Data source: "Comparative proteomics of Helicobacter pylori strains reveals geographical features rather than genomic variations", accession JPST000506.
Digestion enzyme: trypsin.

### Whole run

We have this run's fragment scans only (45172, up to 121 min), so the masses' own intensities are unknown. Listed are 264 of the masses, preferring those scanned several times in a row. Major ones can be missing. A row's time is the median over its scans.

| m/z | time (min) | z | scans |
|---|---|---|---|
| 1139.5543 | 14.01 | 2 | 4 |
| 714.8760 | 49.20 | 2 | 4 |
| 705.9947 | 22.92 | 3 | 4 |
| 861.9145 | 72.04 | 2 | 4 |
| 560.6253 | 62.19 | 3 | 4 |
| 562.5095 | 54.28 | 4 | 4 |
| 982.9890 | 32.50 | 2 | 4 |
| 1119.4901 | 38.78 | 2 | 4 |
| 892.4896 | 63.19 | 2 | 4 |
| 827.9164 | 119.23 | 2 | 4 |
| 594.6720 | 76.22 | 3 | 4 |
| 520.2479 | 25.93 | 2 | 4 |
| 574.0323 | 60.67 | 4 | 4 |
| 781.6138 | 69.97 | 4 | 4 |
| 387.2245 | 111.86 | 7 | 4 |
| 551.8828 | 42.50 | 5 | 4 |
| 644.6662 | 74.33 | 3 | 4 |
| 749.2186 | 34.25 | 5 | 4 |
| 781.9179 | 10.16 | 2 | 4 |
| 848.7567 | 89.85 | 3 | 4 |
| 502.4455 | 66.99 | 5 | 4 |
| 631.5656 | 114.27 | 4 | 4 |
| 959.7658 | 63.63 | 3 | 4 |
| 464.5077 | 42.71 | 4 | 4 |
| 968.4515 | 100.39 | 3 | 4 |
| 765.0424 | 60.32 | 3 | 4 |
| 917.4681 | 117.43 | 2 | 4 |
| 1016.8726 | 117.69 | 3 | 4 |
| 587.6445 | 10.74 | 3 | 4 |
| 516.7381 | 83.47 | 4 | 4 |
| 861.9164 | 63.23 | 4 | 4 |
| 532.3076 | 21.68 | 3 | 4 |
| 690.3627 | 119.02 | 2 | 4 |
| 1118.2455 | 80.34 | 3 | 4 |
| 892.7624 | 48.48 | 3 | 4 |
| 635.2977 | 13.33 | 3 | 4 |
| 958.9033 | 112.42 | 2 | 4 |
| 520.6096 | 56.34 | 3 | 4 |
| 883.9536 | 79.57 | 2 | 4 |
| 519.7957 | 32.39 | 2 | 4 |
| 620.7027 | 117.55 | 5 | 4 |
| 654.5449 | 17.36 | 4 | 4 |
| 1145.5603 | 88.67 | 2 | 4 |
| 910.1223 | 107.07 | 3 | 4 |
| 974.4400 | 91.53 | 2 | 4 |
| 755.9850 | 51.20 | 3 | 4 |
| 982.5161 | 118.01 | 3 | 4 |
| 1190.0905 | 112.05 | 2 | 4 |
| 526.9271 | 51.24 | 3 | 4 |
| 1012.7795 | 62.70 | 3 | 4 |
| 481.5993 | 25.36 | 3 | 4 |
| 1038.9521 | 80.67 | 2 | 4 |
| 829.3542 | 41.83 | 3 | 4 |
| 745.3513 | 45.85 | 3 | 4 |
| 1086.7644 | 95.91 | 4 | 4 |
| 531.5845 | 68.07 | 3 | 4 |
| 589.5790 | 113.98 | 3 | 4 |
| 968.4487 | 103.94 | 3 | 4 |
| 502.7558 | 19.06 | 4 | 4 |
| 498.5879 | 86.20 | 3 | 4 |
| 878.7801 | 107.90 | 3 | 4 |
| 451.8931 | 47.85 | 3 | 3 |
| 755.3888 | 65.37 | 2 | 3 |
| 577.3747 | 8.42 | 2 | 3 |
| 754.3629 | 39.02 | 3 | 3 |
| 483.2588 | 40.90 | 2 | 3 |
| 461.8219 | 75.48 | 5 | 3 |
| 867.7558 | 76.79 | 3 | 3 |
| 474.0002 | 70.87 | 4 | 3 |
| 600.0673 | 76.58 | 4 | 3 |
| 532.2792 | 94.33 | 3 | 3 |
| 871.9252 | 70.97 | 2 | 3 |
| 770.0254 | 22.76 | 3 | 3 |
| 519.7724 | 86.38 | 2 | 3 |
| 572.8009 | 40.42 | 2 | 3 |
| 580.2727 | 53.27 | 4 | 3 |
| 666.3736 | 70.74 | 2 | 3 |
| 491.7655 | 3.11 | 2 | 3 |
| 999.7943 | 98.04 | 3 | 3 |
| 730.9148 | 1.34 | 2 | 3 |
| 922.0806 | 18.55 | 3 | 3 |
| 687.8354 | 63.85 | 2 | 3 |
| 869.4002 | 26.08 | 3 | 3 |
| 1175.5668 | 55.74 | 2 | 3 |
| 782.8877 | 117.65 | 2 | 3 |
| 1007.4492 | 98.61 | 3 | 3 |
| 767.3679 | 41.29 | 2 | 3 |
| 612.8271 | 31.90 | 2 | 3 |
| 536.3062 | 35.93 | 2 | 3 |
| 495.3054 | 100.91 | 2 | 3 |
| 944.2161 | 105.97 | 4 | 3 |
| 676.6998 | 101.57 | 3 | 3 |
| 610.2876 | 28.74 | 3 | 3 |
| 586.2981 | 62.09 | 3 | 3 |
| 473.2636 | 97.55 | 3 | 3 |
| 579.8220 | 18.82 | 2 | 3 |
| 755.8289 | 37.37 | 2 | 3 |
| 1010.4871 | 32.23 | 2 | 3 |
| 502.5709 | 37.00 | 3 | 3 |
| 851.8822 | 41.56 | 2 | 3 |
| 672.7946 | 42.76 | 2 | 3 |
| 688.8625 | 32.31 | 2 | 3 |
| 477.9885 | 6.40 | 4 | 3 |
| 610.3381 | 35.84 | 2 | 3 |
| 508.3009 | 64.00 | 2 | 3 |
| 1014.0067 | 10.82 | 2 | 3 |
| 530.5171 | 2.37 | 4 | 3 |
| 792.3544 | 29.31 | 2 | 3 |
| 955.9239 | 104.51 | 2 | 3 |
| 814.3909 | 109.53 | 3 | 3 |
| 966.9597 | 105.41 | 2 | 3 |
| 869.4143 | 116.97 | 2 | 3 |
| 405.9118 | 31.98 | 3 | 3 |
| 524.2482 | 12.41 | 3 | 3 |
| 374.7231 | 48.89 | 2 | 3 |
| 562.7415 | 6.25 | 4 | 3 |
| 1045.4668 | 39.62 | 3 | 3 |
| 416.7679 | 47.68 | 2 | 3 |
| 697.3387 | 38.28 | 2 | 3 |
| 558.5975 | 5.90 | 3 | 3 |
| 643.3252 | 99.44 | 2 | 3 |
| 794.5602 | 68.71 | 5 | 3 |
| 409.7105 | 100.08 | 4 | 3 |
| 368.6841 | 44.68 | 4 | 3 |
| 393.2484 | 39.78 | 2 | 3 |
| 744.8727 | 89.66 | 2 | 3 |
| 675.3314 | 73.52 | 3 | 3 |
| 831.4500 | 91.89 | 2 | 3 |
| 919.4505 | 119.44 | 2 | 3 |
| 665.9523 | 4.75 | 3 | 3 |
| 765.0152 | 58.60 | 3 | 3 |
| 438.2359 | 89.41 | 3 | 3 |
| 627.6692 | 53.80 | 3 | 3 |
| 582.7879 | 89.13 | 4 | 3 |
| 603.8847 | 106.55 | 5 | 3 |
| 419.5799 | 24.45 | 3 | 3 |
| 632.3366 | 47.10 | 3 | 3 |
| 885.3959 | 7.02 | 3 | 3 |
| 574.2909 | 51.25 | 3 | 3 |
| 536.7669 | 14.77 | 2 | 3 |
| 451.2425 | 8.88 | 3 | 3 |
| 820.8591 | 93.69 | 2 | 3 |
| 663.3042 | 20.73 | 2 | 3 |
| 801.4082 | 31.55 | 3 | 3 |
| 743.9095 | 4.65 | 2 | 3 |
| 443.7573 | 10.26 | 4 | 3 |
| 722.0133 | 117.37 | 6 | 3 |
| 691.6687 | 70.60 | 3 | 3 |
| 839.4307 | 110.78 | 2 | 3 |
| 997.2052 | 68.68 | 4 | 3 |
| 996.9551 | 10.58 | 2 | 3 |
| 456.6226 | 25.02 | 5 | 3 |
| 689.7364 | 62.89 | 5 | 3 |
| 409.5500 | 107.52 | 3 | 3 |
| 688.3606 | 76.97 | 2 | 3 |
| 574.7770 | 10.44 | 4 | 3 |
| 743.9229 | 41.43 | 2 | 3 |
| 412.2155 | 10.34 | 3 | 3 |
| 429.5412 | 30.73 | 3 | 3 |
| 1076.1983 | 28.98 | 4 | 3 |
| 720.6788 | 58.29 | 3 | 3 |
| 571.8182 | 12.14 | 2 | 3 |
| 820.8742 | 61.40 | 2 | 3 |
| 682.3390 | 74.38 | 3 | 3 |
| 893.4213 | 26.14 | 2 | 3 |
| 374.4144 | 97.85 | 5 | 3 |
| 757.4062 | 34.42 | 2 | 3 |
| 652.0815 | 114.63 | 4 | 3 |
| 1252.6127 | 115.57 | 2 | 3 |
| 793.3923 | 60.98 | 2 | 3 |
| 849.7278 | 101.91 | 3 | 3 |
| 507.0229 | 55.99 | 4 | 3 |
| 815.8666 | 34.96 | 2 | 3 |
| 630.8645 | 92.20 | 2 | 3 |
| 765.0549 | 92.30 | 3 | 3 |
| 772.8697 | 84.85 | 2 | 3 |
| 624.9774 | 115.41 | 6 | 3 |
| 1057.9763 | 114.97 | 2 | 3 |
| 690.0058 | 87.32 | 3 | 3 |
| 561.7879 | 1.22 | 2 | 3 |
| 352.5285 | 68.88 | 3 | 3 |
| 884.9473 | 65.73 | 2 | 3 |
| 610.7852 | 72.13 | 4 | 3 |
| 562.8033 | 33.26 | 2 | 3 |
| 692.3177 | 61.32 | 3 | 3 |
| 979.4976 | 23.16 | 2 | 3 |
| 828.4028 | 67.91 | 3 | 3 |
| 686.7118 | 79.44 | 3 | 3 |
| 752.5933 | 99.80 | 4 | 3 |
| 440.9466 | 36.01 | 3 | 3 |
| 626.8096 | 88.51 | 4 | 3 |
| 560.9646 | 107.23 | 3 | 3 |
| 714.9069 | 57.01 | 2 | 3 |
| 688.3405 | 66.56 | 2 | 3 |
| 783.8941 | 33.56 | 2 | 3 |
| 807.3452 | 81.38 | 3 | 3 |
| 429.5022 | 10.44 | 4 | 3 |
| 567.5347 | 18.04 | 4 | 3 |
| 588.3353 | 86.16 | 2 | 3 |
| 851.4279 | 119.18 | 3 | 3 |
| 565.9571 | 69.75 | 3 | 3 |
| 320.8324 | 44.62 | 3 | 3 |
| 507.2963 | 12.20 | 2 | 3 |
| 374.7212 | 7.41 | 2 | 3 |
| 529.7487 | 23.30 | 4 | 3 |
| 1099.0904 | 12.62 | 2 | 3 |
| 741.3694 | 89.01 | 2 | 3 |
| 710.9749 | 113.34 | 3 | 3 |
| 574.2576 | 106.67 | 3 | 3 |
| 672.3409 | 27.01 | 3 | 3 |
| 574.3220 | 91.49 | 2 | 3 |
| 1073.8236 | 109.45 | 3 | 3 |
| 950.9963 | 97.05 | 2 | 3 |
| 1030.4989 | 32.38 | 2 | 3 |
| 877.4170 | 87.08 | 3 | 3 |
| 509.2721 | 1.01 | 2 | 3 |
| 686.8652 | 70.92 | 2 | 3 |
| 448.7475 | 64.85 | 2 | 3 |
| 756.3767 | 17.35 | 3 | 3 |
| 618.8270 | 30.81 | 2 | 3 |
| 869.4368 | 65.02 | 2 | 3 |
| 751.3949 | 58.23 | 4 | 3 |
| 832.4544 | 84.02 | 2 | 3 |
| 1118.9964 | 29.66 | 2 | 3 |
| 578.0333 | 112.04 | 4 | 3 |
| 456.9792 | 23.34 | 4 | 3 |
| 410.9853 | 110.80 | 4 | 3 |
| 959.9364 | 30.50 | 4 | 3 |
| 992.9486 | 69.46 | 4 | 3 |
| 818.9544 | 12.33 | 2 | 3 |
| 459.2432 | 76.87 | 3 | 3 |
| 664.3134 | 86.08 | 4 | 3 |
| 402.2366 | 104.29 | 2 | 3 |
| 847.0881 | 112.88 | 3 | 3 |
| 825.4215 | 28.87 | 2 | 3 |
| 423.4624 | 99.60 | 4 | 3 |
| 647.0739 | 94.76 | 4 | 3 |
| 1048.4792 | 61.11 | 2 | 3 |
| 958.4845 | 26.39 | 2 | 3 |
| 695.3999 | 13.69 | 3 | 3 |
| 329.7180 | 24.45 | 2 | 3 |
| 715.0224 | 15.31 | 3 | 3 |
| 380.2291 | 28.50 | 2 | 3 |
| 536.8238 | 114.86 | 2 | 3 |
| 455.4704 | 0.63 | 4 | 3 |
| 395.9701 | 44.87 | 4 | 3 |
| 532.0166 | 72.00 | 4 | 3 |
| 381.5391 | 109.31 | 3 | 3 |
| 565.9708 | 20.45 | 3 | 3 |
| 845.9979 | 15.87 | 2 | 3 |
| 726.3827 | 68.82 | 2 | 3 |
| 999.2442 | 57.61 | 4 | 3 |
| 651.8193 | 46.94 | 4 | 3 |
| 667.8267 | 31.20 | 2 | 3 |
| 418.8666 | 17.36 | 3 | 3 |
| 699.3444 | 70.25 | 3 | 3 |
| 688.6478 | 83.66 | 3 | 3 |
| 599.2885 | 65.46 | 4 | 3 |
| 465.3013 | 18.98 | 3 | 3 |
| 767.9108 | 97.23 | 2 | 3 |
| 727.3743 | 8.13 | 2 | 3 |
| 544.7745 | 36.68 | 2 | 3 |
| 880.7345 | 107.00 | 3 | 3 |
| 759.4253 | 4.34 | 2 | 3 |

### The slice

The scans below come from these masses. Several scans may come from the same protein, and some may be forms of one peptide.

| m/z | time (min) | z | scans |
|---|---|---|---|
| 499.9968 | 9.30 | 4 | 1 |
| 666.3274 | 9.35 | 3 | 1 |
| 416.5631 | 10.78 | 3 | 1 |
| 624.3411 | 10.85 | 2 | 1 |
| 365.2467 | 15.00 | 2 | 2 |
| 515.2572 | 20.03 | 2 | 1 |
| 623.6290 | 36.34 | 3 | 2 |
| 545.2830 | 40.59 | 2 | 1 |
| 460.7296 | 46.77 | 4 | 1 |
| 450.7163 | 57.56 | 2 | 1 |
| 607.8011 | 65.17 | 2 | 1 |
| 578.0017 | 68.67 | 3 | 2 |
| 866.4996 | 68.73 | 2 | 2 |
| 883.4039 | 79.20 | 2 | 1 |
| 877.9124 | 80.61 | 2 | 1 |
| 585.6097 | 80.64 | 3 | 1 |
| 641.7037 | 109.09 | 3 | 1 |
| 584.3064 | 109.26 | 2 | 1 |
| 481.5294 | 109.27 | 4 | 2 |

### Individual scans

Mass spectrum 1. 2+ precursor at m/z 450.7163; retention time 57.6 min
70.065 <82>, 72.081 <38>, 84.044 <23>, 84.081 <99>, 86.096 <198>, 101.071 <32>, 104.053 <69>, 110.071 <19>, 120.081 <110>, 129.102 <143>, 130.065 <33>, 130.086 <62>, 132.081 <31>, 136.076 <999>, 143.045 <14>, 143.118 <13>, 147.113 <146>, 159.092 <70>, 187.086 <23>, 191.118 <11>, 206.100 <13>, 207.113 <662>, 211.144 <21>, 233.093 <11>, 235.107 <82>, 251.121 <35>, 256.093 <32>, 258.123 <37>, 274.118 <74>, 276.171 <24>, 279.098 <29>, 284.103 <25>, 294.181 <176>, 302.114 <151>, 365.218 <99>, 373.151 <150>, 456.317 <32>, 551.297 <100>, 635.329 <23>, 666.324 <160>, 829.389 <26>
Identified fragments:
m/z 147.113: y1 +K
m/z 294.181: y2 +F
m/z 365.218: y3 +A
m/z 551.297: y4 +W
m/z 666.324: y5 +D
m/z 829.389: y6 +Y
m/z 235.107: b2 +AY
m/z 129.102: y1-H2O
m/z 130.086: y1-NH3
m/z 276.171: y2-H2O
m/z 207.113: a2
m/z 258.123: internal WA
m/z 274.118: internal DW-CO
m/z 279.098: internal YD
m/z 302.114: internal DW
m/z 373.151: internal DWA
m/z 84.081: immonium K-NH3
m/z 120.081: immonium F
m/z 136.076: immonium Y
m/z 159.092: immonium W
ID: AYDWAFK
Conf.: 0.99
Also possible: n/a
Source protein: Nickel/cobalt efflux system (HG562_02085, A0A1Q2QDZ8)

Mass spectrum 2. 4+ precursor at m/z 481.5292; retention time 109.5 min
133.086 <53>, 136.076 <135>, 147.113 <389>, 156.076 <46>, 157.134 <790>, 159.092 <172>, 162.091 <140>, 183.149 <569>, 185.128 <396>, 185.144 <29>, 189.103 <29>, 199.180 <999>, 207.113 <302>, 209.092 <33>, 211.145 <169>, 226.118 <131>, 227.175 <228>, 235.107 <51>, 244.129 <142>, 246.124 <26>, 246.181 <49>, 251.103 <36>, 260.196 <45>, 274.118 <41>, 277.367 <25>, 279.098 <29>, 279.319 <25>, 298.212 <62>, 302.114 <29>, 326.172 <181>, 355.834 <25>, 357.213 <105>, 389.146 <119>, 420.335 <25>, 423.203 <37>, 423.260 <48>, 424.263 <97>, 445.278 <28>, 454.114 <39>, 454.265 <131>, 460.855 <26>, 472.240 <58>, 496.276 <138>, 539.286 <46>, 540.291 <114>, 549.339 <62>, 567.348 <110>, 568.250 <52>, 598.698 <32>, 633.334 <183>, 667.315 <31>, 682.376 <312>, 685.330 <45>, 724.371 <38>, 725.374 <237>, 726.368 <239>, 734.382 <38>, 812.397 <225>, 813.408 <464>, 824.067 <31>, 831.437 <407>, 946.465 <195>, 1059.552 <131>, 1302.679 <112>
Identified fragments:
m/z 147.113: y1 +K
m/z 246.181: y2 +V
m/z 496.276: y4 +SY
m/z 633.334: y5 +H
m/z 734.382: y6 +T
m/z 831.437: y7 +P
m/z 946.465: y8 +D
m/z 1059.552: y9 +I
m/z 1302.679: y11 +DK
m/z 227.175: b2 +LI
m/z 298.212: b3 +A
m/z 424.263: b8-NH3^2
m/z 199.180: a2
m/z 326.172: internal PID
m/z 357.213: internal IDK
m/z 454.265: internal PIDK
m/z 472.240: internal DKID
m/z 567.348: internal PIDKI
m/z 682.376: internal PIDKID
m/z 685.330: internal PTHSYV
m/z 136.076: immonium Y
ID: LIALPIDKIDPTHSYVK
Conf.: 0.50
Also possible: LLALPIDKIDPTHSYVK - 0.50
I/L variants: identical fragment masses.
Source protein: Inorganic pyrophosphatase (ppa, P56153)

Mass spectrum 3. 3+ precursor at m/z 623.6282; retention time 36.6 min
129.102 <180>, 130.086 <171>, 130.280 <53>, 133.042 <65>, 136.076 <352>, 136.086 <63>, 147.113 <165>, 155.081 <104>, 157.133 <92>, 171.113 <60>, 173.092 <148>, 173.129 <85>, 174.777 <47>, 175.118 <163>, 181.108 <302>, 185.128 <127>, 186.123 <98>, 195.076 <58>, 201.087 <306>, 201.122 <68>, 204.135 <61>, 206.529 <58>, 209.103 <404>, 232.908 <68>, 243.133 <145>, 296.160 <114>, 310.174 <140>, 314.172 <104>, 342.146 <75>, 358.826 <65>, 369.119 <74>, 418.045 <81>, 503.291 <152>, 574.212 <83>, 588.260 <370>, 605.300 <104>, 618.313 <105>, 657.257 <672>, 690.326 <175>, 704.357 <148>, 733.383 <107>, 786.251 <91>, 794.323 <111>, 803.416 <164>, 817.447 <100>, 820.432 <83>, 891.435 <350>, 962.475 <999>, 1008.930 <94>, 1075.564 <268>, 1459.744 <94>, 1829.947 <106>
Identified fragments:
m/z 175.118: y1 +R
m/z 503.291: y4 +NTI
m/z 618.313: y5 +D
m/z 891.435: y7 +C[Carbamidomethyl]I
m/z 962.475: y8 +A
m/z 1075.564: y9 +I
m/z 209.103: b2 +HA
m/z 657.257: b6
m/z 794.323: b7 +H
m/z 186.123: y3-H2O^2
m/z 181.108: a2
m/z 157.133: internal IA-CO
m/z 185.128: internal IA
m/z 133.042: immonium C(cam)
ID: HAFDADHIAC[Carbamidomethyl]IDNTIR
Conf.: 0.99
Also possible: n/a
Source protein: Nickel/cobalt efflux system (HG562_02085, A0A1Q2QDZ8)

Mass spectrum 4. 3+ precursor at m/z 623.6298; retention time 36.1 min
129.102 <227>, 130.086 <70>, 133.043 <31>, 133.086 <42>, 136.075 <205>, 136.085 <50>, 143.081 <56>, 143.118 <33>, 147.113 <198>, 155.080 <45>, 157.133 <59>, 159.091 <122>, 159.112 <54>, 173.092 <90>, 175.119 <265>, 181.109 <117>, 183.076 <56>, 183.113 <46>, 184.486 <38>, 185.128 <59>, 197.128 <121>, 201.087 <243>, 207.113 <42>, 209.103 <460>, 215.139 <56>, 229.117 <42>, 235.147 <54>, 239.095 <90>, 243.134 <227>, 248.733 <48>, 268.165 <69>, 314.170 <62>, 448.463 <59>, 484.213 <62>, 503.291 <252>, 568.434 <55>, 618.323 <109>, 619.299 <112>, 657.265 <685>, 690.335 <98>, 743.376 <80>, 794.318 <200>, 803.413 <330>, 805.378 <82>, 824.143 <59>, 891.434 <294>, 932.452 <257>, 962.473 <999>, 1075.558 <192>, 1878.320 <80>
The same precursor as scan 3. The peaks in common include scan 3's b6, b7, y1, y4, y5, y7, y8 and y9.
Identified fragments:
m/z 175.119: y1 +R
m/z 503.291: y4 +NTI
m/z 618.323: y5 +D
m/z 891.434: y7 +C[Carbamidomethyl]I
m/z 962.473: y8 +A
m/z 1075.558: y9 +I
m/z 209.103: b2 +HA
m/z 657.265: b6
m/z 794.318: b7 +H
m/z 181.109: a2
m/z 157.133: internal IA-CO
m/z 185.128: internal IA
m/z 197.128: internal TI-H2O
m/z 215.139: internal TI
m/z 229.117: internal ID
m/z 133.043: immonium C(cam)
ID: HAFDADHIAC[Carbamidomethyl]IDNTIR
Conf.: 0.99
Also possible: n/a
Source protein: Nickel/cobalt efflux system (HG562_02085, A0A1Q2QDZ8)

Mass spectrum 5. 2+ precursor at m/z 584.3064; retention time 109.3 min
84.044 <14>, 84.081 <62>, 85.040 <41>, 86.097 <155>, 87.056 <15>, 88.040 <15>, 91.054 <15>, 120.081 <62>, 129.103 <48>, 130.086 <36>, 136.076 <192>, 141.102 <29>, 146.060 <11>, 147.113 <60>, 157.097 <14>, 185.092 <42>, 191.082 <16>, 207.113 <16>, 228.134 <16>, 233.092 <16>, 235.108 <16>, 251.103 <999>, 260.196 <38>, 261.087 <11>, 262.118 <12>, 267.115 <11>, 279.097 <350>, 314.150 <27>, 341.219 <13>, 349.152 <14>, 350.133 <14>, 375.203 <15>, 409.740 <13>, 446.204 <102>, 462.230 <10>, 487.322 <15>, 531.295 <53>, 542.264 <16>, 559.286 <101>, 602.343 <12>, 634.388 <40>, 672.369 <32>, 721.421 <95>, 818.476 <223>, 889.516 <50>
Identified fragments:
m/z 147.113: y1 +K
m/z 260.196: y2 +L
m/z 487.322: y4 +NI
m/z 634.388: y5 +F
m/z 721.421: y6 +S
m/z 818.476: y7 +P
m/z 409.740: y7^2
m/z 889.516: y8 +A
m/z 279.097: b2 +DY
m/z 350.133: b3 +A
m/z 129.103: y1-H2O
m/z 130.086: y1-NH3
m/z 261.087: b2-H2O
m/z 88.040: a1
m/z 251.103: a2
m/z 157.097: internal PS-CO
m/z 185.092: internal PS
m/z 207.113: internal YA-CO
m/z 228.134: internal NI
m/z 235.108: internal YA
m/z 262.118: internal FN
m/z 341.219: internal NIL
m/z 349.152: internal SFN
m/z 375.203: internal FNI
m/z 446.204: internal PSFN
m/z 462.230: internal SFNI
m/z 559.286: internal PSFNI
m/z 672.369: internal PSFNIL
m/z 84.081: immonium K-NH3
m/z 86.097: immonium L/I
m/z 87.056: immonium N
m/z 120.081: immonium F
m/z 136.076: immonium Y
ID: DYAPSFNILK
Conf.: 0.99
Also possible: n/a
Source protein: Lipoprotein (BB432_05075, A0AAX0RI29)

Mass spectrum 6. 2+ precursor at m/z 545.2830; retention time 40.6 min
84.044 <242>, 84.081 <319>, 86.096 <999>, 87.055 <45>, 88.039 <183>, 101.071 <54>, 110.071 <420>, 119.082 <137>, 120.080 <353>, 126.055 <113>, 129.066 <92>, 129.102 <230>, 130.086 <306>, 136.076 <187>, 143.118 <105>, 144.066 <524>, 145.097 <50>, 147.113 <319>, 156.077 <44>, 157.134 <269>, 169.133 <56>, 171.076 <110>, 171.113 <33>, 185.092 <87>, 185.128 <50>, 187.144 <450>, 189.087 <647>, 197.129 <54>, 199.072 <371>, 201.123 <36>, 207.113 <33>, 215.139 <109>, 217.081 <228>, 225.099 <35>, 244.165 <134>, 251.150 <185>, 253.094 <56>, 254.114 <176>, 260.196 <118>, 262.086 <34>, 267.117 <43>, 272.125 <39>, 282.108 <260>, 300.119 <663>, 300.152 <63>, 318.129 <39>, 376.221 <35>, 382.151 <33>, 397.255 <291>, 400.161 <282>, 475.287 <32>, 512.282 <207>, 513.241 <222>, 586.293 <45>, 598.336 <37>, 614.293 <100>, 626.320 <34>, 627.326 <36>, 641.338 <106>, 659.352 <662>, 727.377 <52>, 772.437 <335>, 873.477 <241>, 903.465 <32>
Identified fragments:
m/z 147.113: y1 +K
m/z 260.196: y2 +L
m/z 397.255: y3 +H
m/z 512.282: y4 +D
m/z 659.352: y5 +F
m/z 772.437: y6 +L
m/z 873.477: y7 +T
m/z 217.081: b2 +DT
m/z 318.129: b3 +T
m/z 129.102: y1-H2O
m/z 130.086: y1-NH3
m/z 641.338: y5-H2O
m/z 199.072: b2-H2O
m/z 300.119: b3-H2O
m/z 88.039: a1
m/z 189.087: a2
m/z 187.144: internal TL-CO
m/z 197.129: internal TL-H2O
m/z 215.139: internal TL
m/z 225.099: internal DH-CO
m/z 251.150: internal HL
m/z 253.094: internal DH
m/z 400.161: internal FDH
m/z 84.081: immonium K-NH3
m/z 86.096: immonium L/I
m/z 110.071: immonium H
m/z 120.080: immonium F
ID: DTTLFDHLK
Conf.: 0.99
Also possible: n/a
Source protein: Lipoprotein (BB432_05075, A0AAX0RI29)

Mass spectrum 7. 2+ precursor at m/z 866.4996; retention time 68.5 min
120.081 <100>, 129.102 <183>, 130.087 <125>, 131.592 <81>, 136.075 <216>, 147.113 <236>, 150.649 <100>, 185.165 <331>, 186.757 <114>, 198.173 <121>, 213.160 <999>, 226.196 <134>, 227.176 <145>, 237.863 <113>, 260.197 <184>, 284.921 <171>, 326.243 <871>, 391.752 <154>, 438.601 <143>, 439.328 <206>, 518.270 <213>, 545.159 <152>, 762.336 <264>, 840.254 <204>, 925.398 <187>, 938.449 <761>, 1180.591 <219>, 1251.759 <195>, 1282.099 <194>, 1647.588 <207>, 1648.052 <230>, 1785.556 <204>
Identified fragments:
m/z 147.113: y1 +K
m/z 260.197: y2 +I
m/z 938.449: y8
m/z 1180.591: y10 +NK
m/z 213.160: b2 +VL
m/z 326.243: b3 +I
m/z 439.328: b4 +L
m/z 129.102: y1-H2O
m/z 130.087: y1-NH3
m/z 185.165: a2
m/z 227.176: internal LI
m/z 136.075: immonium Y
ID: VLILLNKPYSSDEIK
Conf.: 0.99
Also possible: n/a
Source protein: a variant or close relative of Lipoprotein (BB432_05075, A0AAX0RI29)

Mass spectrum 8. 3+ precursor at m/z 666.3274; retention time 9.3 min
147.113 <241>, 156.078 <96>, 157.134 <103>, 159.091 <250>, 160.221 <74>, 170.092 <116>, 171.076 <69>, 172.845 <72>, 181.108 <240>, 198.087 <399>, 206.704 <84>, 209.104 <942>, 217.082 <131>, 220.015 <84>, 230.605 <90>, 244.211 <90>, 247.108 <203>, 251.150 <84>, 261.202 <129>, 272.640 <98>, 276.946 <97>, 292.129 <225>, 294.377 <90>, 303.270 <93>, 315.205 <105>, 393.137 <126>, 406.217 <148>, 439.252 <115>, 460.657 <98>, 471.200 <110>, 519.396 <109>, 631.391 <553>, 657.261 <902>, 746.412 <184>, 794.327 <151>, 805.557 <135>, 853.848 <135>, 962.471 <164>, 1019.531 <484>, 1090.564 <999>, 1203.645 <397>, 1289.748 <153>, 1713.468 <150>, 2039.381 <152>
Relative to scan 4, the neutral mass is about 128.09 Da heavier. Recurring here: scan 4's b2, b6 and b7. Shifted by that mass: that scan's y4 to 631.391 (y5 here), y5 to 746.412 (y6 here), y7 to 1019.531 (y8 here), y8 to 1090.564 (y9 here), y9 to 1203.645 (y10 here).
Identified fragments:
m/z 147.113: y1 +K
m/z 631.391: y5
m/z 746.412: y6 +D
m/z 1019.531: y8 +C[Carbamidomethyl]I
m/z 1090.564: y9 +A
m/z 1203.645: y10 +I
m/z 209.104: b2 +HA
m/z 471.200: b4 +FD
m/z 657.261: b6 +AD
m/z 794.327: b7 +H
m/z 181.108: a2
m/z 251.150: internal HI
ID: HAFDADHIAC[Carbamidomethyl]IDNTIRK
Conf.: 0.99
Also possible: n/a
Source protein: Nickel/cobalt efflux system (HG562_02085, A0A1Q2QDZ8)

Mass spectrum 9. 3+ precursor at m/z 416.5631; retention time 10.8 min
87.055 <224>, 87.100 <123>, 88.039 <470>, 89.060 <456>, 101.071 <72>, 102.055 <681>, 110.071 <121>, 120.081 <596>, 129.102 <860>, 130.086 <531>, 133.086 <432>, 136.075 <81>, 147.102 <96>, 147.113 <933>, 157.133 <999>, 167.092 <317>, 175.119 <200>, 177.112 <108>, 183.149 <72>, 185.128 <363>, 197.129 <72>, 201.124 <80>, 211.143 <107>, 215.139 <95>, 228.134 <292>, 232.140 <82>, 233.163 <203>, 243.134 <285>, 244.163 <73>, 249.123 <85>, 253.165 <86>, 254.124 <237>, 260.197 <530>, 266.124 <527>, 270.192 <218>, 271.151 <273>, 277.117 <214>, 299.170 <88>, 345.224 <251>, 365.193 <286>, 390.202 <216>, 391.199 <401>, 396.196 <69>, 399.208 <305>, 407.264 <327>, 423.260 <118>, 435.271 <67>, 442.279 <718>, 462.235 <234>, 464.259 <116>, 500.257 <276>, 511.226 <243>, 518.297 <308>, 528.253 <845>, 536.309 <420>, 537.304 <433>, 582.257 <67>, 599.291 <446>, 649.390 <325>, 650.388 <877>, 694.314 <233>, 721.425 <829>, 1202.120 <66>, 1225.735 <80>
Identified fragments:
m/z 147.113: y1 +K
m/z 260.197: y2 +L
m/z 407.264: y3 +F
m/z 536.309: y4 +E
m/z 649.390: y5 +L
m/z 271.151: b2 +NR
m/z 399.208: b3 +Q
m/z 528.253: b4 +E
m/z 599.291: b5 +A
m/z 129.102: y1-H2O
m/z 130.086: y1-NH3
m/z 518.297: y4-H2O
m/z 254.124: b2-NH3
m/z 511.226: b4-NH3
m/z 582.257: b5-NH3
m/z 87.055: a1
m/z 500.257: a4
m/z 390.202: internal LEF
m/z 101.071: immonium Q
m/z 102.055: immonium E
m/z 120.081: immonium F
ID: NRQEALEFLK
Conf.: 0.99
Also possible: n/a
Source protein: a variant or close relative of Nucleoside triphosphate pyrophosphatase (HP_1240, O25838)

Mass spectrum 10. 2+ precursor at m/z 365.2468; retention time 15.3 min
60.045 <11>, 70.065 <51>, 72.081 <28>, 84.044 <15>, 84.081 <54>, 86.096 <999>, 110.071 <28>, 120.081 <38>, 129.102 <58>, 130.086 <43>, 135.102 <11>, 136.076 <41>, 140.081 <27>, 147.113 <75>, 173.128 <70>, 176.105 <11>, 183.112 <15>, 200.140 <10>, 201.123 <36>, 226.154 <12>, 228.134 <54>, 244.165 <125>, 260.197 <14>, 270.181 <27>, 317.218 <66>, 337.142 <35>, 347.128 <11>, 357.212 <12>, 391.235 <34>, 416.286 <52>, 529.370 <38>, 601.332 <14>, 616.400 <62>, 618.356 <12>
Identified fragments:
m/z 147.113: y1 +K
m/z 260.197: y2 +L
m/z 317.218: y3 +G
m/z 416.286: y4 +V
m/z 529.370: y5 +I
m/z 616.400: y6 +S
m/z 201.123: b2 +LS
m/z 129.102: y1-H2O
m/z 130.086: y1-NH3
m/z 183.112: b2-H2O
m/z 173.128: a2
m/z 270.181: internal IVG
m/z 357.212: internal SIVG
m/z 60.045: immonium S
m/z 72.081: immonium V
m/z 84.081: immonium K-NH3
m/z 86.096: immonium L/I
ID: LSIVGLK
Conf.: 0.70
Also possible: LSLVGLK - 0.25
I/L variants: identical fragment masses.
Source protein: SsrA-binding protein (smpB, O25985)

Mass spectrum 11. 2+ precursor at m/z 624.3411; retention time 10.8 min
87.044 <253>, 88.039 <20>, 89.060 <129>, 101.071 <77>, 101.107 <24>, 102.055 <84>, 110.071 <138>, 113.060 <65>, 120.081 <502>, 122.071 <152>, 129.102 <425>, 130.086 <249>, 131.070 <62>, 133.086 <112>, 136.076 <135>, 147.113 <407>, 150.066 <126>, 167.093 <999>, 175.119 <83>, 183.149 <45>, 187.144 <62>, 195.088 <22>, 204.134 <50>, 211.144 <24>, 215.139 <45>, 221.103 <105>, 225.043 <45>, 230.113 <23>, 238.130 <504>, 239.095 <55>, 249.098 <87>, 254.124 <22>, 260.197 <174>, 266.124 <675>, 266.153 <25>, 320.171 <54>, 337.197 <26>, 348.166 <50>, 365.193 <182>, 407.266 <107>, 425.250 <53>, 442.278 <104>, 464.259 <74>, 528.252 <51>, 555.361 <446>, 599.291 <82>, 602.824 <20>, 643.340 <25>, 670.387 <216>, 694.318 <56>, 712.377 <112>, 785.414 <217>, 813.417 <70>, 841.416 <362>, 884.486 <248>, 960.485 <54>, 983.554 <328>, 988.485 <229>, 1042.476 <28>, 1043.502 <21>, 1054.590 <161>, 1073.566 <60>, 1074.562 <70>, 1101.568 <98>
The same neutral mass as scan 9, at another charge and at about the same time. The peaks in common include scan 9's b4, b5, y1, y2 and y3.
Identified fragments:
m/z 147.113: y1 +K
m/z 260.197: y2 +L
m/z 407.266: y3 +F
m/z 528.252: b4
m/z 599.291: b5 +A
m/z 712.377: b6 +L
m/z 841.416: b7 +E
m/z 988.485: b8 +F
m/z 1101.568: b9 +L
m/z 129.102: y1-H2O
m/z 130.086: y1-NH3
m/z 254.124: b2-NH3
m/z 813.417: a7
m/z 960.485: a8
m/z 1073.566: a9
m/z 101.071: immonium Q
m/z 101.107: immonium K
m/z 102.055: immonium E
m/z 120.081: immonium F
m/z 1074.562: a9 iso1
ID: NRQEALEFLK
Conf.: 0.99
Also possible: n/a
Source protein: a variant or close relative of Nucleoside triphosphate pyrophosphatase (HP_1240, O25838)

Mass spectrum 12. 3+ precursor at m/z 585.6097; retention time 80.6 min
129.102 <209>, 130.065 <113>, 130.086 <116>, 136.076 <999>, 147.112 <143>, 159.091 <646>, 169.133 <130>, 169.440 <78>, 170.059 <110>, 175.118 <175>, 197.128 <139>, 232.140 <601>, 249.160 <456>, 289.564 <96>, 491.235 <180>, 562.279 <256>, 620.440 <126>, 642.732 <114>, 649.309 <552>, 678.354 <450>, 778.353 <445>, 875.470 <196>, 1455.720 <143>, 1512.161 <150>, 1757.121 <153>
Identified fragments:
m/z 175.118: y1 +R
m/z 491.235: y4 +GC[Carbamidomethyl]V
m/z 562.279: y5 +A
m/z 649.309: y6 +S
m/z 778.353: y7 +E
m/z 249.160: a2
m/z 136.076: immonium Y
m/z 159.091: immonium W
ID: YLESGLWQESAGC[Carbamidomethyl]VR
Conf.: 0.90
Also possible: n/a
Source protein: Nucleoside triphosphate pyrophosphatase (HP_1240, O25838)

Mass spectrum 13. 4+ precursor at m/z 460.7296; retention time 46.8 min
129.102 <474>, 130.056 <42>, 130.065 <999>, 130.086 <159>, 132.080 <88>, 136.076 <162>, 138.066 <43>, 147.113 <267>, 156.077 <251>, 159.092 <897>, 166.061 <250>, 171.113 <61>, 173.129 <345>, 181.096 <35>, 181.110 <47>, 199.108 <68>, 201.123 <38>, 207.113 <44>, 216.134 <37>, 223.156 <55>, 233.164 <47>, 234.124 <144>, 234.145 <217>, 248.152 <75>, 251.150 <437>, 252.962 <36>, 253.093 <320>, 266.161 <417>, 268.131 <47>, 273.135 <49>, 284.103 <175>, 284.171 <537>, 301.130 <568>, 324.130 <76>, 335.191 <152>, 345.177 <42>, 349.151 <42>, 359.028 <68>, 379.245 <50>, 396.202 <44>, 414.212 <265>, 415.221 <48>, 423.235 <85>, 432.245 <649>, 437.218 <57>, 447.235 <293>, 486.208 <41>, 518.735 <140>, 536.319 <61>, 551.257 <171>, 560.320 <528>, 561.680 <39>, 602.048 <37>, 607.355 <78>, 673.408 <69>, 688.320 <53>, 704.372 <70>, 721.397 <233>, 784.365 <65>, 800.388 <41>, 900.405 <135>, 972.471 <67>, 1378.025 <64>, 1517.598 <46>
Identified fragments:
m/z 147.113: y1 +K
m/z 284.171: y2 +H
m/z 447.235: y3 +Y
m/z 560.320: y4 +L
m/z 673.408: y5 +L
m/z 253.093: b2 +HD
m/z 324.130: b3 +A
m/z 437.218: b4 +L
m/z 551.257: b5 +N
m/z 688.320: b6 +H
m/z 518.735: b9^2 +SFN
m/z 129.102: y1-H2O
m/z 130.086: y1-NH3
m/z 266.161: y2-H2O
m/z 349.151: internal SFN
m/z 414.212: internal LYH
m/z 486.208: internal NHSF
m/z 136.076: immonium Y
ID: HDALNHSFNMLLYHK
Conf.: 0.99
Also possible: n/a
Source protein: a variant or close relative of Lipoprotein (BB432_05075, A0AAX0RI29)
Probably co-isolated: SLNALFTR (2+), giving b2 201.123, y3 423.235, y4 536.319, y5 607.355, y6 721.397

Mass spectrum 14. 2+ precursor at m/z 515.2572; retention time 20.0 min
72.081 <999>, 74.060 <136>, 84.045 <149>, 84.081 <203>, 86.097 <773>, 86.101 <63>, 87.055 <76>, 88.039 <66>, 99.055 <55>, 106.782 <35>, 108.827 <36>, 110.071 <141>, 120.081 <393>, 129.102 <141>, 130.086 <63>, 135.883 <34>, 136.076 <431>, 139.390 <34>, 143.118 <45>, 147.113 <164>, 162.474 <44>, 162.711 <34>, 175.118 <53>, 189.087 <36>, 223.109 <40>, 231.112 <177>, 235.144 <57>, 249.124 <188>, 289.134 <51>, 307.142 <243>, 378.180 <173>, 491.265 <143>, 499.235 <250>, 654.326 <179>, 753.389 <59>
Identified fragments:
m/z 147.113: y1 +K
m/z 307.142: y2 +C[Carbamidomethyl]
m/z 378.180: y3 +A
m/z 491.265: y4 +L
m/z 654.326: y5 +Y
m/z 753.389: y6 +V
m/z 129.102: y1-H2O
m/z 130.086: y1-NH3
m/z 289.134: y2-H2O
m/z 249.124: a2
m/z 72.081: immonium V
m/z 84.045: immonium E-H2O
m/z 84.081: immonium K-NH3
m/z 86.097: immonium L/I
m/z 120.081: immonium F
m/z 136.076: immonium Y
ID: EFVYLAC[Carbamidomethyl]K
Conf.: 0.99
Also possible: n/a
Source protein: Nucleoside triphosphate pyrophosphatase (HP_1240, O25838) (or a close relative)

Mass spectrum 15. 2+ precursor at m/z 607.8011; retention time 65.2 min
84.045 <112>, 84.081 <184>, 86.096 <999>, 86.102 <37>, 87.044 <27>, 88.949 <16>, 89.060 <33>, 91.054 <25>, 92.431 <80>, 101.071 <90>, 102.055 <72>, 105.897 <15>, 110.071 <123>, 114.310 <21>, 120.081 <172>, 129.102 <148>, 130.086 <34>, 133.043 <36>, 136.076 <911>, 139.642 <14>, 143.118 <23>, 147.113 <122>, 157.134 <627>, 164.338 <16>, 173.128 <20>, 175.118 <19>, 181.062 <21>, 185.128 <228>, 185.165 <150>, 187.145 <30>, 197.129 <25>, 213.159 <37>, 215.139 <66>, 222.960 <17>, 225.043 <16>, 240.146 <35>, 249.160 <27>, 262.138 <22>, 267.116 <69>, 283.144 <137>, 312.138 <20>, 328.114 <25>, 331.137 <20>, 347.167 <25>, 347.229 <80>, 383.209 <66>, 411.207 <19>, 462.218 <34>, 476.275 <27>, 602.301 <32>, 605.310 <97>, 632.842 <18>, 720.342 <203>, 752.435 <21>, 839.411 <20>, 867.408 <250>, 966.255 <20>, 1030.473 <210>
Identified fragments:
m/z 147.113: y1 +K
m/z 347.229: y3 +SL
m/z 476.275: y4 +E
m/z 605.310: y5 +E
m/z 720.342: y6 +D
m/z 867.408: y7 +F
m/z 1030.473: y8 +Y
m/z 185.128: b2 +AL
m/z 129.102: y1-H2O
m/z 130.086: y1-NH3
m/z 157.134: a2
m/z 84.045: immonium E-H2O
m/z 84.081: immonium K-NH3
m/z 86.096: immonium L/I
m/z 102.055: immonium E
m/z 120.081: immonium F
m/z 136.076: immonium Y
ID: ALYFDEESLK
Conf.: 0.99
Also possible: n/a
Source protein: Nucleoside triphosphate pyrophosphatase (HP_1240, O25838) (or a close relative)

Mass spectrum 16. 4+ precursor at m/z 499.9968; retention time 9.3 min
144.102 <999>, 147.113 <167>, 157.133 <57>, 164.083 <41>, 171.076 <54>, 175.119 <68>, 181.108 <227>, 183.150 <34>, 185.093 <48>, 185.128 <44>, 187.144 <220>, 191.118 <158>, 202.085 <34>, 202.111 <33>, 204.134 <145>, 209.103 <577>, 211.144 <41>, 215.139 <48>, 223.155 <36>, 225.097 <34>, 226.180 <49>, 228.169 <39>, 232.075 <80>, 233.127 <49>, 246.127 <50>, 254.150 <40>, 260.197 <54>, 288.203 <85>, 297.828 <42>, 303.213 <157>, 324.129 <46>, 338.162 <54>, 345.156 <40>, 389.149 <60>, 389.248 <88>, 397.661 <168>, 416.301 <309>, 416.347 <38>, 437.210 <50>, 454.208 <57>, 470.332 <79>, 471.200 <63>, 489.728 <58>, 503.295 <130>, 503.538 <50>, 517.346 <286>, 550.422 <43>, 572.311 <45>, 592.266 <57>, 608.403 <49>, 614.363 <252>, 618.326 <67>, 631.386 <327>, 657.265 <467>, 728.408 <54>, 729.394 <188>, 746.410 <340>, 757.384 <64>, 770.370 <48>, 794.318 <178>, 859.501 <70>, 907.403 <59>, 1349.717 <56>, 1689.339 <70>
Same neutral mass as scan 8, at another charge and at about the same time. Recurring here: scan 8's b2, b4, b6, b7, y1, y5 and y6.
Identified fragments:
m/z 147.113: y1 +K
m/z 303.213: y2 +R
m/z 416.301: y3 +I
m/z 517.346: y4 +T
m/z 631.386: y5 +N
m/z 746.410: y6 +D
m/z 859.501: y7 +I
m/z 209.103: b2 +HA
m/z 471.200: b4 +FD
m/z 657.265: b6 +AD
m/z 794.318: b7 +H
m/z 397.661: b7^2
m/z 907.403: b8 +I
m/z 454.208: b8^2
m/z 489.728: b9^2 +A
m/z 614.363: y5-NH3
m/z 728.408: y6-H2O
m/z 729.394: y6-NH3
m/z 338.162: b3-H2O
m/z 181.108: a2
m/z 157.133: internal IA-CO
m/z 185.128: internal IA
m/z 187.144: internal TI-CO
m/z 215.139: internal TI
m/z 232.075: internal AC[Carbamidomethyl]
m/z 324.129: internal ADH
m/z 389.149: internal C[Carbamidomethyl]ID
ID: HAFDADHIAC[Carbamidomethyl]IDNTIRK
Conf.: 0.99
Also possible: n/a
Source protein: Nickel/cobalt efflux system (HG562_02085, A0A1Q2QDZ8)

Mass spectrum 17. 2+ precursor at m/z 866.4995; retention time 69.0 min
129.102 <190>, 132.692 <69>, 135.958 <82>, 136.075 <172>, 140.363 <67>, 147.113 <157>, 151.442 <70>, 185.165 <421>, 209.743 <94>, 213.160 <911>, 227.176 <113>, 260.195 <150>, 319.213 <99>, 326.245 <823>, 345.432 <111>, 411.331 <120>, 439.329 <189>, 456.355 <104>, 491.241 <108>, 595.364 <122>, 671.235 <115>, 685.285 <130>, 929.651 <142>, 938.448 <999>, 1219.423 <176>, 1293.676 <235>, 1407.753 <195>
The same precursor as scan 7. Recurring here: scan 7's b2, b3, b4, y1, y2 and y8.
Identified fragments:
m/z 147.113: y1 +K
m/z 260.195: y2 +I
m/z 938.448: y8
m/z 1293.676: y11 +LNK
m/z 213.160: b2 +VL
m/z 326.245: b3 +I
m/z 439.329: b4 +L
m/z 129.102: y1-H2O
m/z 185.165: a2
m/z 411.331: a4
m/z 227.176: internal LI
m/z 136.075: immonium Y
ID: VLILLNKPYSSDEIK
Conf.: 0.90
Also possible: n/a
Source protein: a variant or close relative of Lipoprotein (BB432_05075, A0AAX0RI29)

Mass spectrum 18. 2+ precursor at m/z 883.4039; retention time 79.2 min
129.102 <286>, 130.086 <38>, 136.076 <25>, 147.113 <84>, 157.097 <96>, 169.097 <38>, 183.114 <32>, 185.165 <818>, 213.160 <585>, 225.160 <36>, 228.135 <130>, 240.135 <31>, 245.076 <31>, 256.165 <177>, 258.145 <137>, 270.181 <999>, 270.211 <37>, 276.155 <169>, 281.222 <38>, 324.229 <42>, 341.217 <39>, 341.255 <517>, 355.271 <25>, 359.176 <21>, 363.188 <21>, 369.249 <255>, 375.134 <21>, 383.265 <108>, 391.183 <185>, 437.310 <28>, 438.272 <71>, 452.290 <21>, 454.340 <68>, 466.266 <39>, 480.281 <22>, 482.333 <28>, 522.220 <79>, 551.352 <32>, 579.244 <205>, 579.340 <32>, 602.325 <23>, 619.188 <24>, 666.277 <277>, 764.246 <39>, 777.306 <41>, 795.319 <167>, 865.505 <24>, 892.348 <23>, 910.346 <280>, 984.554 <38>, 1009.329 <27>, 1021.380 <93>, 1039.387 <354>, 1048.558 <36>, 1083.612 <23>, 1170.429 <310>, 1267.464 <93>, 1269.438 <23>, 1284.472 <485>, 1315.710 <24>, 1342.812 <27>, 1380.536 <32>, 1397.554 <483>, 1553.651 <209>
Identified fragments:
m/z 147.113: y1 +K
m/z 276.155: y2 +E
m/z 391.183: y3 +D
m/z 522.220: y4 +M
m/z 579.244: y5 +G
m/z 666.277: y6 +S
m/z 795.319: y7 +E
m/z 910.346: y8 +D
m/z 1039.387: y9 +E
m/z 1170.429: y10 +M
m/z 1284.472: y11 +N
m/z 1397.554: y12 +L
m/z 1553.651: y14 +GV
m/z 213.160: b2 +LV
m/z 270.181: b3 +G
m/z 369.249: b4 +V
m/z 482.333: b5 +L
m/z 129.102: y1-H2O
m/z 130.086: y1-NH3
m/z 258.145: y2-H2O
m/z 777.306: y7-H2O
m/z 1021.380: y9-H2O
m/z 1380.536: y12-NH3
m/z 185.165: a2
m/z 341.255: a4
m/z 454.340: a5
m/z 157.097: internal VG
m/z 228.135: internal LN
m/z 245.076: internal ED
m/z 256.165: internal VGV
m/z 359.176: internal LNM
m/z 375.134: internal NME
ID: LVGVLNMEDESGMDEK
Conf.: 0.99
Also possible: n/a
Source protein: Inorganic pyrophosphatase (ppa, P56153)

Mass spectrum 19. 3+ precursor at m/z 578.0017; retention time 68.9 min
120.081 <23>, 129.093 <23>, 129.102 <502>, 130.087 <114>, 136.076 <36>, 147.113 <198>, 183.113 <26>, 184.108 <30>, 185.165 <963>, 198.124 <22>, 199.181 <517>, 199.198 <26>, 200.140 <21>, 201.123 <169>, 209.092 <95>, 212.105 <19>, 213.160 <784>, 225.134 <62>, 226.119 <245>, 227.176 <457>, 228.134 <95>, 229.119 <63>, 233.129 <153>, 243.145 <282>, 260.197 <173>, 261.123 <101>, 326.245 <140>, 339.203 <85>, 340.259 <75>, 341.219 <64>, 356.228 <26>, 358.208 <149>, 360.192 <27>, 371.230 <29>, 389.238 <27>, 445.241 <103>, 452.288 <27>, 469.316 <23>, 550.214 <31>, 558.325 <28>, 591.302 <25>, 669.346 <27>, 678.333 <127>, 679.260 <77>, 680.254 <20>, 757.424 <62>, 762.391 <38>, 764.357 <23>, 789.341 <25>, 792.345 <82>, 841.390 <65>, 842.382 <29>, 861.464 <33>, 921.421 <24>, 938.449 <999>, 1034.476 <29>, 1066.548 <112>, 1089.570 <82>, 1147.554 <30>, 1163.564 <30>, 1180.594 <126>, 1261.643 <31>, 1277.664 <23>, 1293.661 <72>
The same neutral mass as scan 17, at another charge and at about the same time. The peaks in common include scan 17's b2, b3, y1, y2, y8 and y11.
Identified fragments:
m/z 147.113: y1 +K
m/z 260.197: y2 +I
m/z 389.238: y3 +E
m/z 591.302: y5 +SD
m/z 678.333: y6 +S
m/z 841.390: y7 +Y
m/z 938.449: y8 +P
m/z 1066.548: y9 +K
m/z 1180.594: y10 +N
m/z 1293.661: y11 +L
m/z 213.160: b2 +VL
m/z 326.245: b3 +I
m/z 129.102: y1-H2O
m/z 130.087: y1-NH3
m/z 371.230: y3-H2O
m/z 921.421: y8-NH3
m/z 1163.564: y10-NH3
m/z 185.165: a2
m/z 199.181: internal LI-CO
m/z 200.140: internal LN-CO
m/z 227.176: internal LI
m/z 228.134: internal LN
m/z 233.129: internal PY-CO
m/z 243.145: internal NK
m/z 261.123: internal PY
m/z 340.259: internal LIL
m/z 341.219: internal LLN
m/z 356.228: internal LNK
m/z 469.316: internal LLNK
m/z 550.214: internal PYSSD
m/z 679.260: internal PYSSDE
m/z 136.076: immonium Y
ID: VLILLNKPYSSDEIK
Conf.: 0.99
Also possible: n/a
Source protein: a variant or close relative of Lipoprotein (BB432_05075, A0AAX0RI29)

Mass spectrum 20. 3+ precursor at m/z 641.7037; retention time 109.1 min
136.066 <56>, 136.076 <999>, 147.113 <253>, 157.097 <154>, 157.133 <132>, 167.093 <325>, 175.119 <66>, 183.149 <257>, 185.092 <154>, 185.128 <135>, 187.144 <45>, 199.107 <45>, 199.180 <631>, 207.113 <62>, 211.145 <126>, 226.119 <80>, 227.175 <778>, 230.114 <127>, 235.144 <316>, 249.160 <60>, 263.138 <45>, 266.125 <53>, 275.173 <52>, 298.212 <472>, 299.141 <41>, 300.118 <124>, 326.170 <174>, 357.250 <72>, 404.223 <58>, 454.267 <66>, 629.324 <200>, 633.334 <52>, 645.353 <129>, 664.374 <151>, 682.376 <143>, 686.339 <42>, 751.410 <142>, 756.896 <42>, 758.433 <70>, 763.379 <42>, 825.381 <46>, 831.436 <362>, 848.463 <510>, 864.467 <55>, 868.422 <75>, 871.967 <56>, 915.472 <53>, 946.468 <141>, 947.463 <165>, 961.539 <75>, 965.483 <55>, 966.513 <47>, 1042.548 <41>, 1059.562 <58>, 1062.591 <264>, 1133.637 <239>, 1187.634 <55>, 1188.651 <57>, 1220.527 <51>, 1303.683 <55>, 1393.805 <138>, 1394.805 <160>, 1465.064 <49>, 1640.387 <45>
Identified fragments:
m/z 147.113: y1 +K
m/z 633.334: y5
m/z 831.436: y7 +PT
m/z 946.468: y8 +D
m/z 1187.634: y10 +KI
m/z 227.175: b2 +LI
m/z 298.212: b3 +A
m/z 199.180: a2
m/z 326.170: internal PID
m/z 454.267: internal PIDK
m/z 682.376: internal PIDKID
m/z 136.076: immonium Y
m/z 947.463: y8 iso1
ID: LIALPIDKIDPTHSYVK
Conf.: 0.50
Also possible: LLALPIDKIDPTHSYVK - 0.50
I/L variants: identical fragment masses.
Source protein: Inorganic pyrophosphatase (ppa, P56153)

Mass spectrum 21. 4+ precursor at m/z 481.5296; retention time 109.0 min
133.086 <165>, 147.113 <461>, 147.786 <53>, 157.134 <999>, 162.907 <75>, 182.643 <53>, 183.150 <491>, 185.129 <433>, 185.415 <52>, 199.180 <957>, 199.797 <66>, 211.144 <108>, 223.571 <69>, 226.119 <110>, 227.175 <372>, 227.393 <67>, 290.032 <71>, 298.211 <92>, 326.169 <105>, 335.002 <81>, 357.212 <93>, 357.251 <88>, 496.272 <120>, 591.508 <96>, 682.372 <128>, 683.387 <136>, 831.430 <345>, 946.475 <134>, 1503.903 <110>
Identified fragments:
m/z 147.113: y1 +K
m/z 496.272: y4 +SYV
m/z 831.430: y7 +PTH
m/z 946.475: y8 +D
m/z 227.175: b2 +LI
m/z 298.211: b3 +A
m/z 199.180: a2
m/z 157.134: internal IA-CO
m/z 183.150: internal LP-CO
m/z 185.129: internal IA
m/z 211.144: internal LP
m/z 326.169: internal PID
m/z 357.212: internal IDK
m/z 682.372: internal PIDKID
ID: LIALPIDKIDPTHSYVK
Conf.: 0.45
Also possible: LLALPIDKIDPTHSYVK - 0.45
I/L variants: identical fragment masses.
Source protein: Inorganic pyrophosphatase (ppa, P56153)

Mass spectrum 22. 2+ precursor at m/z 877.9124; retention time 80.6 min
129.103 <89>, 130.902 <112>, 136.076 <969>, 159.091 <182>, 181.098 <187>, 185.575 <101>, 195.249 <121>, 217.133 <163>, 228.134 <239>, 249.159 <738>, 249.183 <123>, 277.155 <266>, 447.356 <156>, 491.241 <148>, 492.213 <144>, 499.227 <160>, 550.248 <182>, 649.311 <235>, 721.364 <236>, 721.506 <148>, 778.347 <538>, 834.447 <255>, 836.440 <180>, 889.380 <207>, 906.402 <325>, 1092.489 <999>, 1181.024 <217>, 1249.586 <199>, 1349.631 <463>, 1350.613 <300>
Same neutral mass as scan 12, in a different charge state and at about the same time. Shared peaks include that scan's y4, y6 and y7.
Identified fragments:
m/z 491.241: y4
m/z 649.311: y6 +SA
m/z 778.347: y7 +E
m/z 906.402: y8 +Q
m/z 1092.489: y9 +W
m/z 1349.631: y12 +SGL
m/z 277.155: b2 +YL
m/z 550.248: b5 +ESG
m/z 889.380: y8-NH3
m/z 249.159: a2
m/z 136.076: immonium Y
m/z 159.091: immonium W
ID: YLESGLWQESAGC[Carbamidomethyl]VR
Conf.: 0.99
Also possible: n/a
Source protein: Nucleoside triphosphate pyrophosphatase (HP_1240, O25838)

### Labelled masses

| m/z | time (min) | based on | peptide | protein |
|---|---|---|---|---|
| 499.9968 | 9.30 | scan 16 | HAFDADHIAC[Carbamidomethyl]IDNTIRK | Nickel/cobalt efflux system (A0A1Q2QDZ8) |
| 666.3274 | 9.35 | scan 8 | HAFDADHIAC[Carbamidomethyl]IDNTIRK | Nickel/cobalt efflux system (A0A1Q2QDZ8) |
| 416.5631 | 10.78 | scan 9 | NRQEALEFLK | a variant or close relative of HP_1240 |
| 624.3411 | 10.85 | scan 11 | NRQEALEFLK | a variant or close relative of HP_1240 |
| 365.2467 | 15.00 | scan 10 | LSIVGLK (I or L uncertain) | smpB |
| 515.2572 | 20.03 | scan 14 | EFVYLAC[Carbamidomethyl]K | HP_1240 (or a close relative) |
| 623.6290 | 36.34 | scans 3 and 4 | HAFDADHIAC[Carbamidomethyl]IDNTIR | Nickel/cobalt efflux system (A0A1Q2QDZ8) |
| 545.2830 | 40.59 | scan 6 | DTTLFDHLK | Lipoprotein (A0AAX0RI29) |
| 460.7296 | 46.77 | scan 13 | HDALNHSFNMLLYHK | a variant or close relative of Lipoprotein (A0AAX0RI29) |
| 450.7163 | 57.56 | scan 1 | AYDWAFK | Nickel/cobalt efflux system (A0A1Q2QDZ8) |
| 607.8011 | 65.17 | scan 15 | ALYFDEESLK | HP_1240 (or a close relative) |
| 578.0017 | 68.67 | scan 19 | VLILLNKPYSSDEIK | a variant or close relative of Lipoprotein (A0AAX0RI29) |
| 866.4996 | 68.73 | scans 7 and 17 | VLILLNKPYSSDEIK | a variant or close relative of Lipoprotein (A0AAX0RI29) |
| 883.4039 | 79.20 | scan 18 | LVGVLNMEDESGMDEK | ppa |
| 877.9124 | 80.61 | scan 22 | YLESGLWQESAGC[Carbamidomethyl]VR | HP_1240 |
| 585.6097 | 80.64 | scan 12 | YLESGLWQESAGC[Carbamidomethyl]VR | HP_1240 |
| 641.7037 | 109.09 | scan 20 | LIALPIDKIDPTHSYVK (I or L uncertain) | ppa |
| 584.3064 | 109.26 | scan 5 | DYAPSFNILK | Lipoprotein (A0AAX0RI29) |
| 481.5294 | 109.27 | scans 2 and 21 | LIALPIDKIDPTHSYVK (I or L uncertain) | ppa |

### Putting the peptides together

- Scans 1, 3, 4, 8 and 16: 3 peptides of Nickel/cobalt efflux system (HG562_02085, A0A1Q2QDZ8). These scans cover residues 44-60 and 241-247 of its 331 residues.
- Scans 2, 18, 20 and 21: 2 peptides of Inorganic pyrophosphatase (ppa, P56153). These scans cover residues 88-120 of its 173 residues.
- Scans 5, 6, 7, 13, 17 and 19: 4 peptides of Lipoprotein (BB432_05075, A0AAX0RI29) or of its close relatives.
- Scans 9, 11, 12, 14, 15 and 22: 4 peptides of Nucleoside triphosphate pyrophosphatase (HP_1240, O25838) or of its close relatives.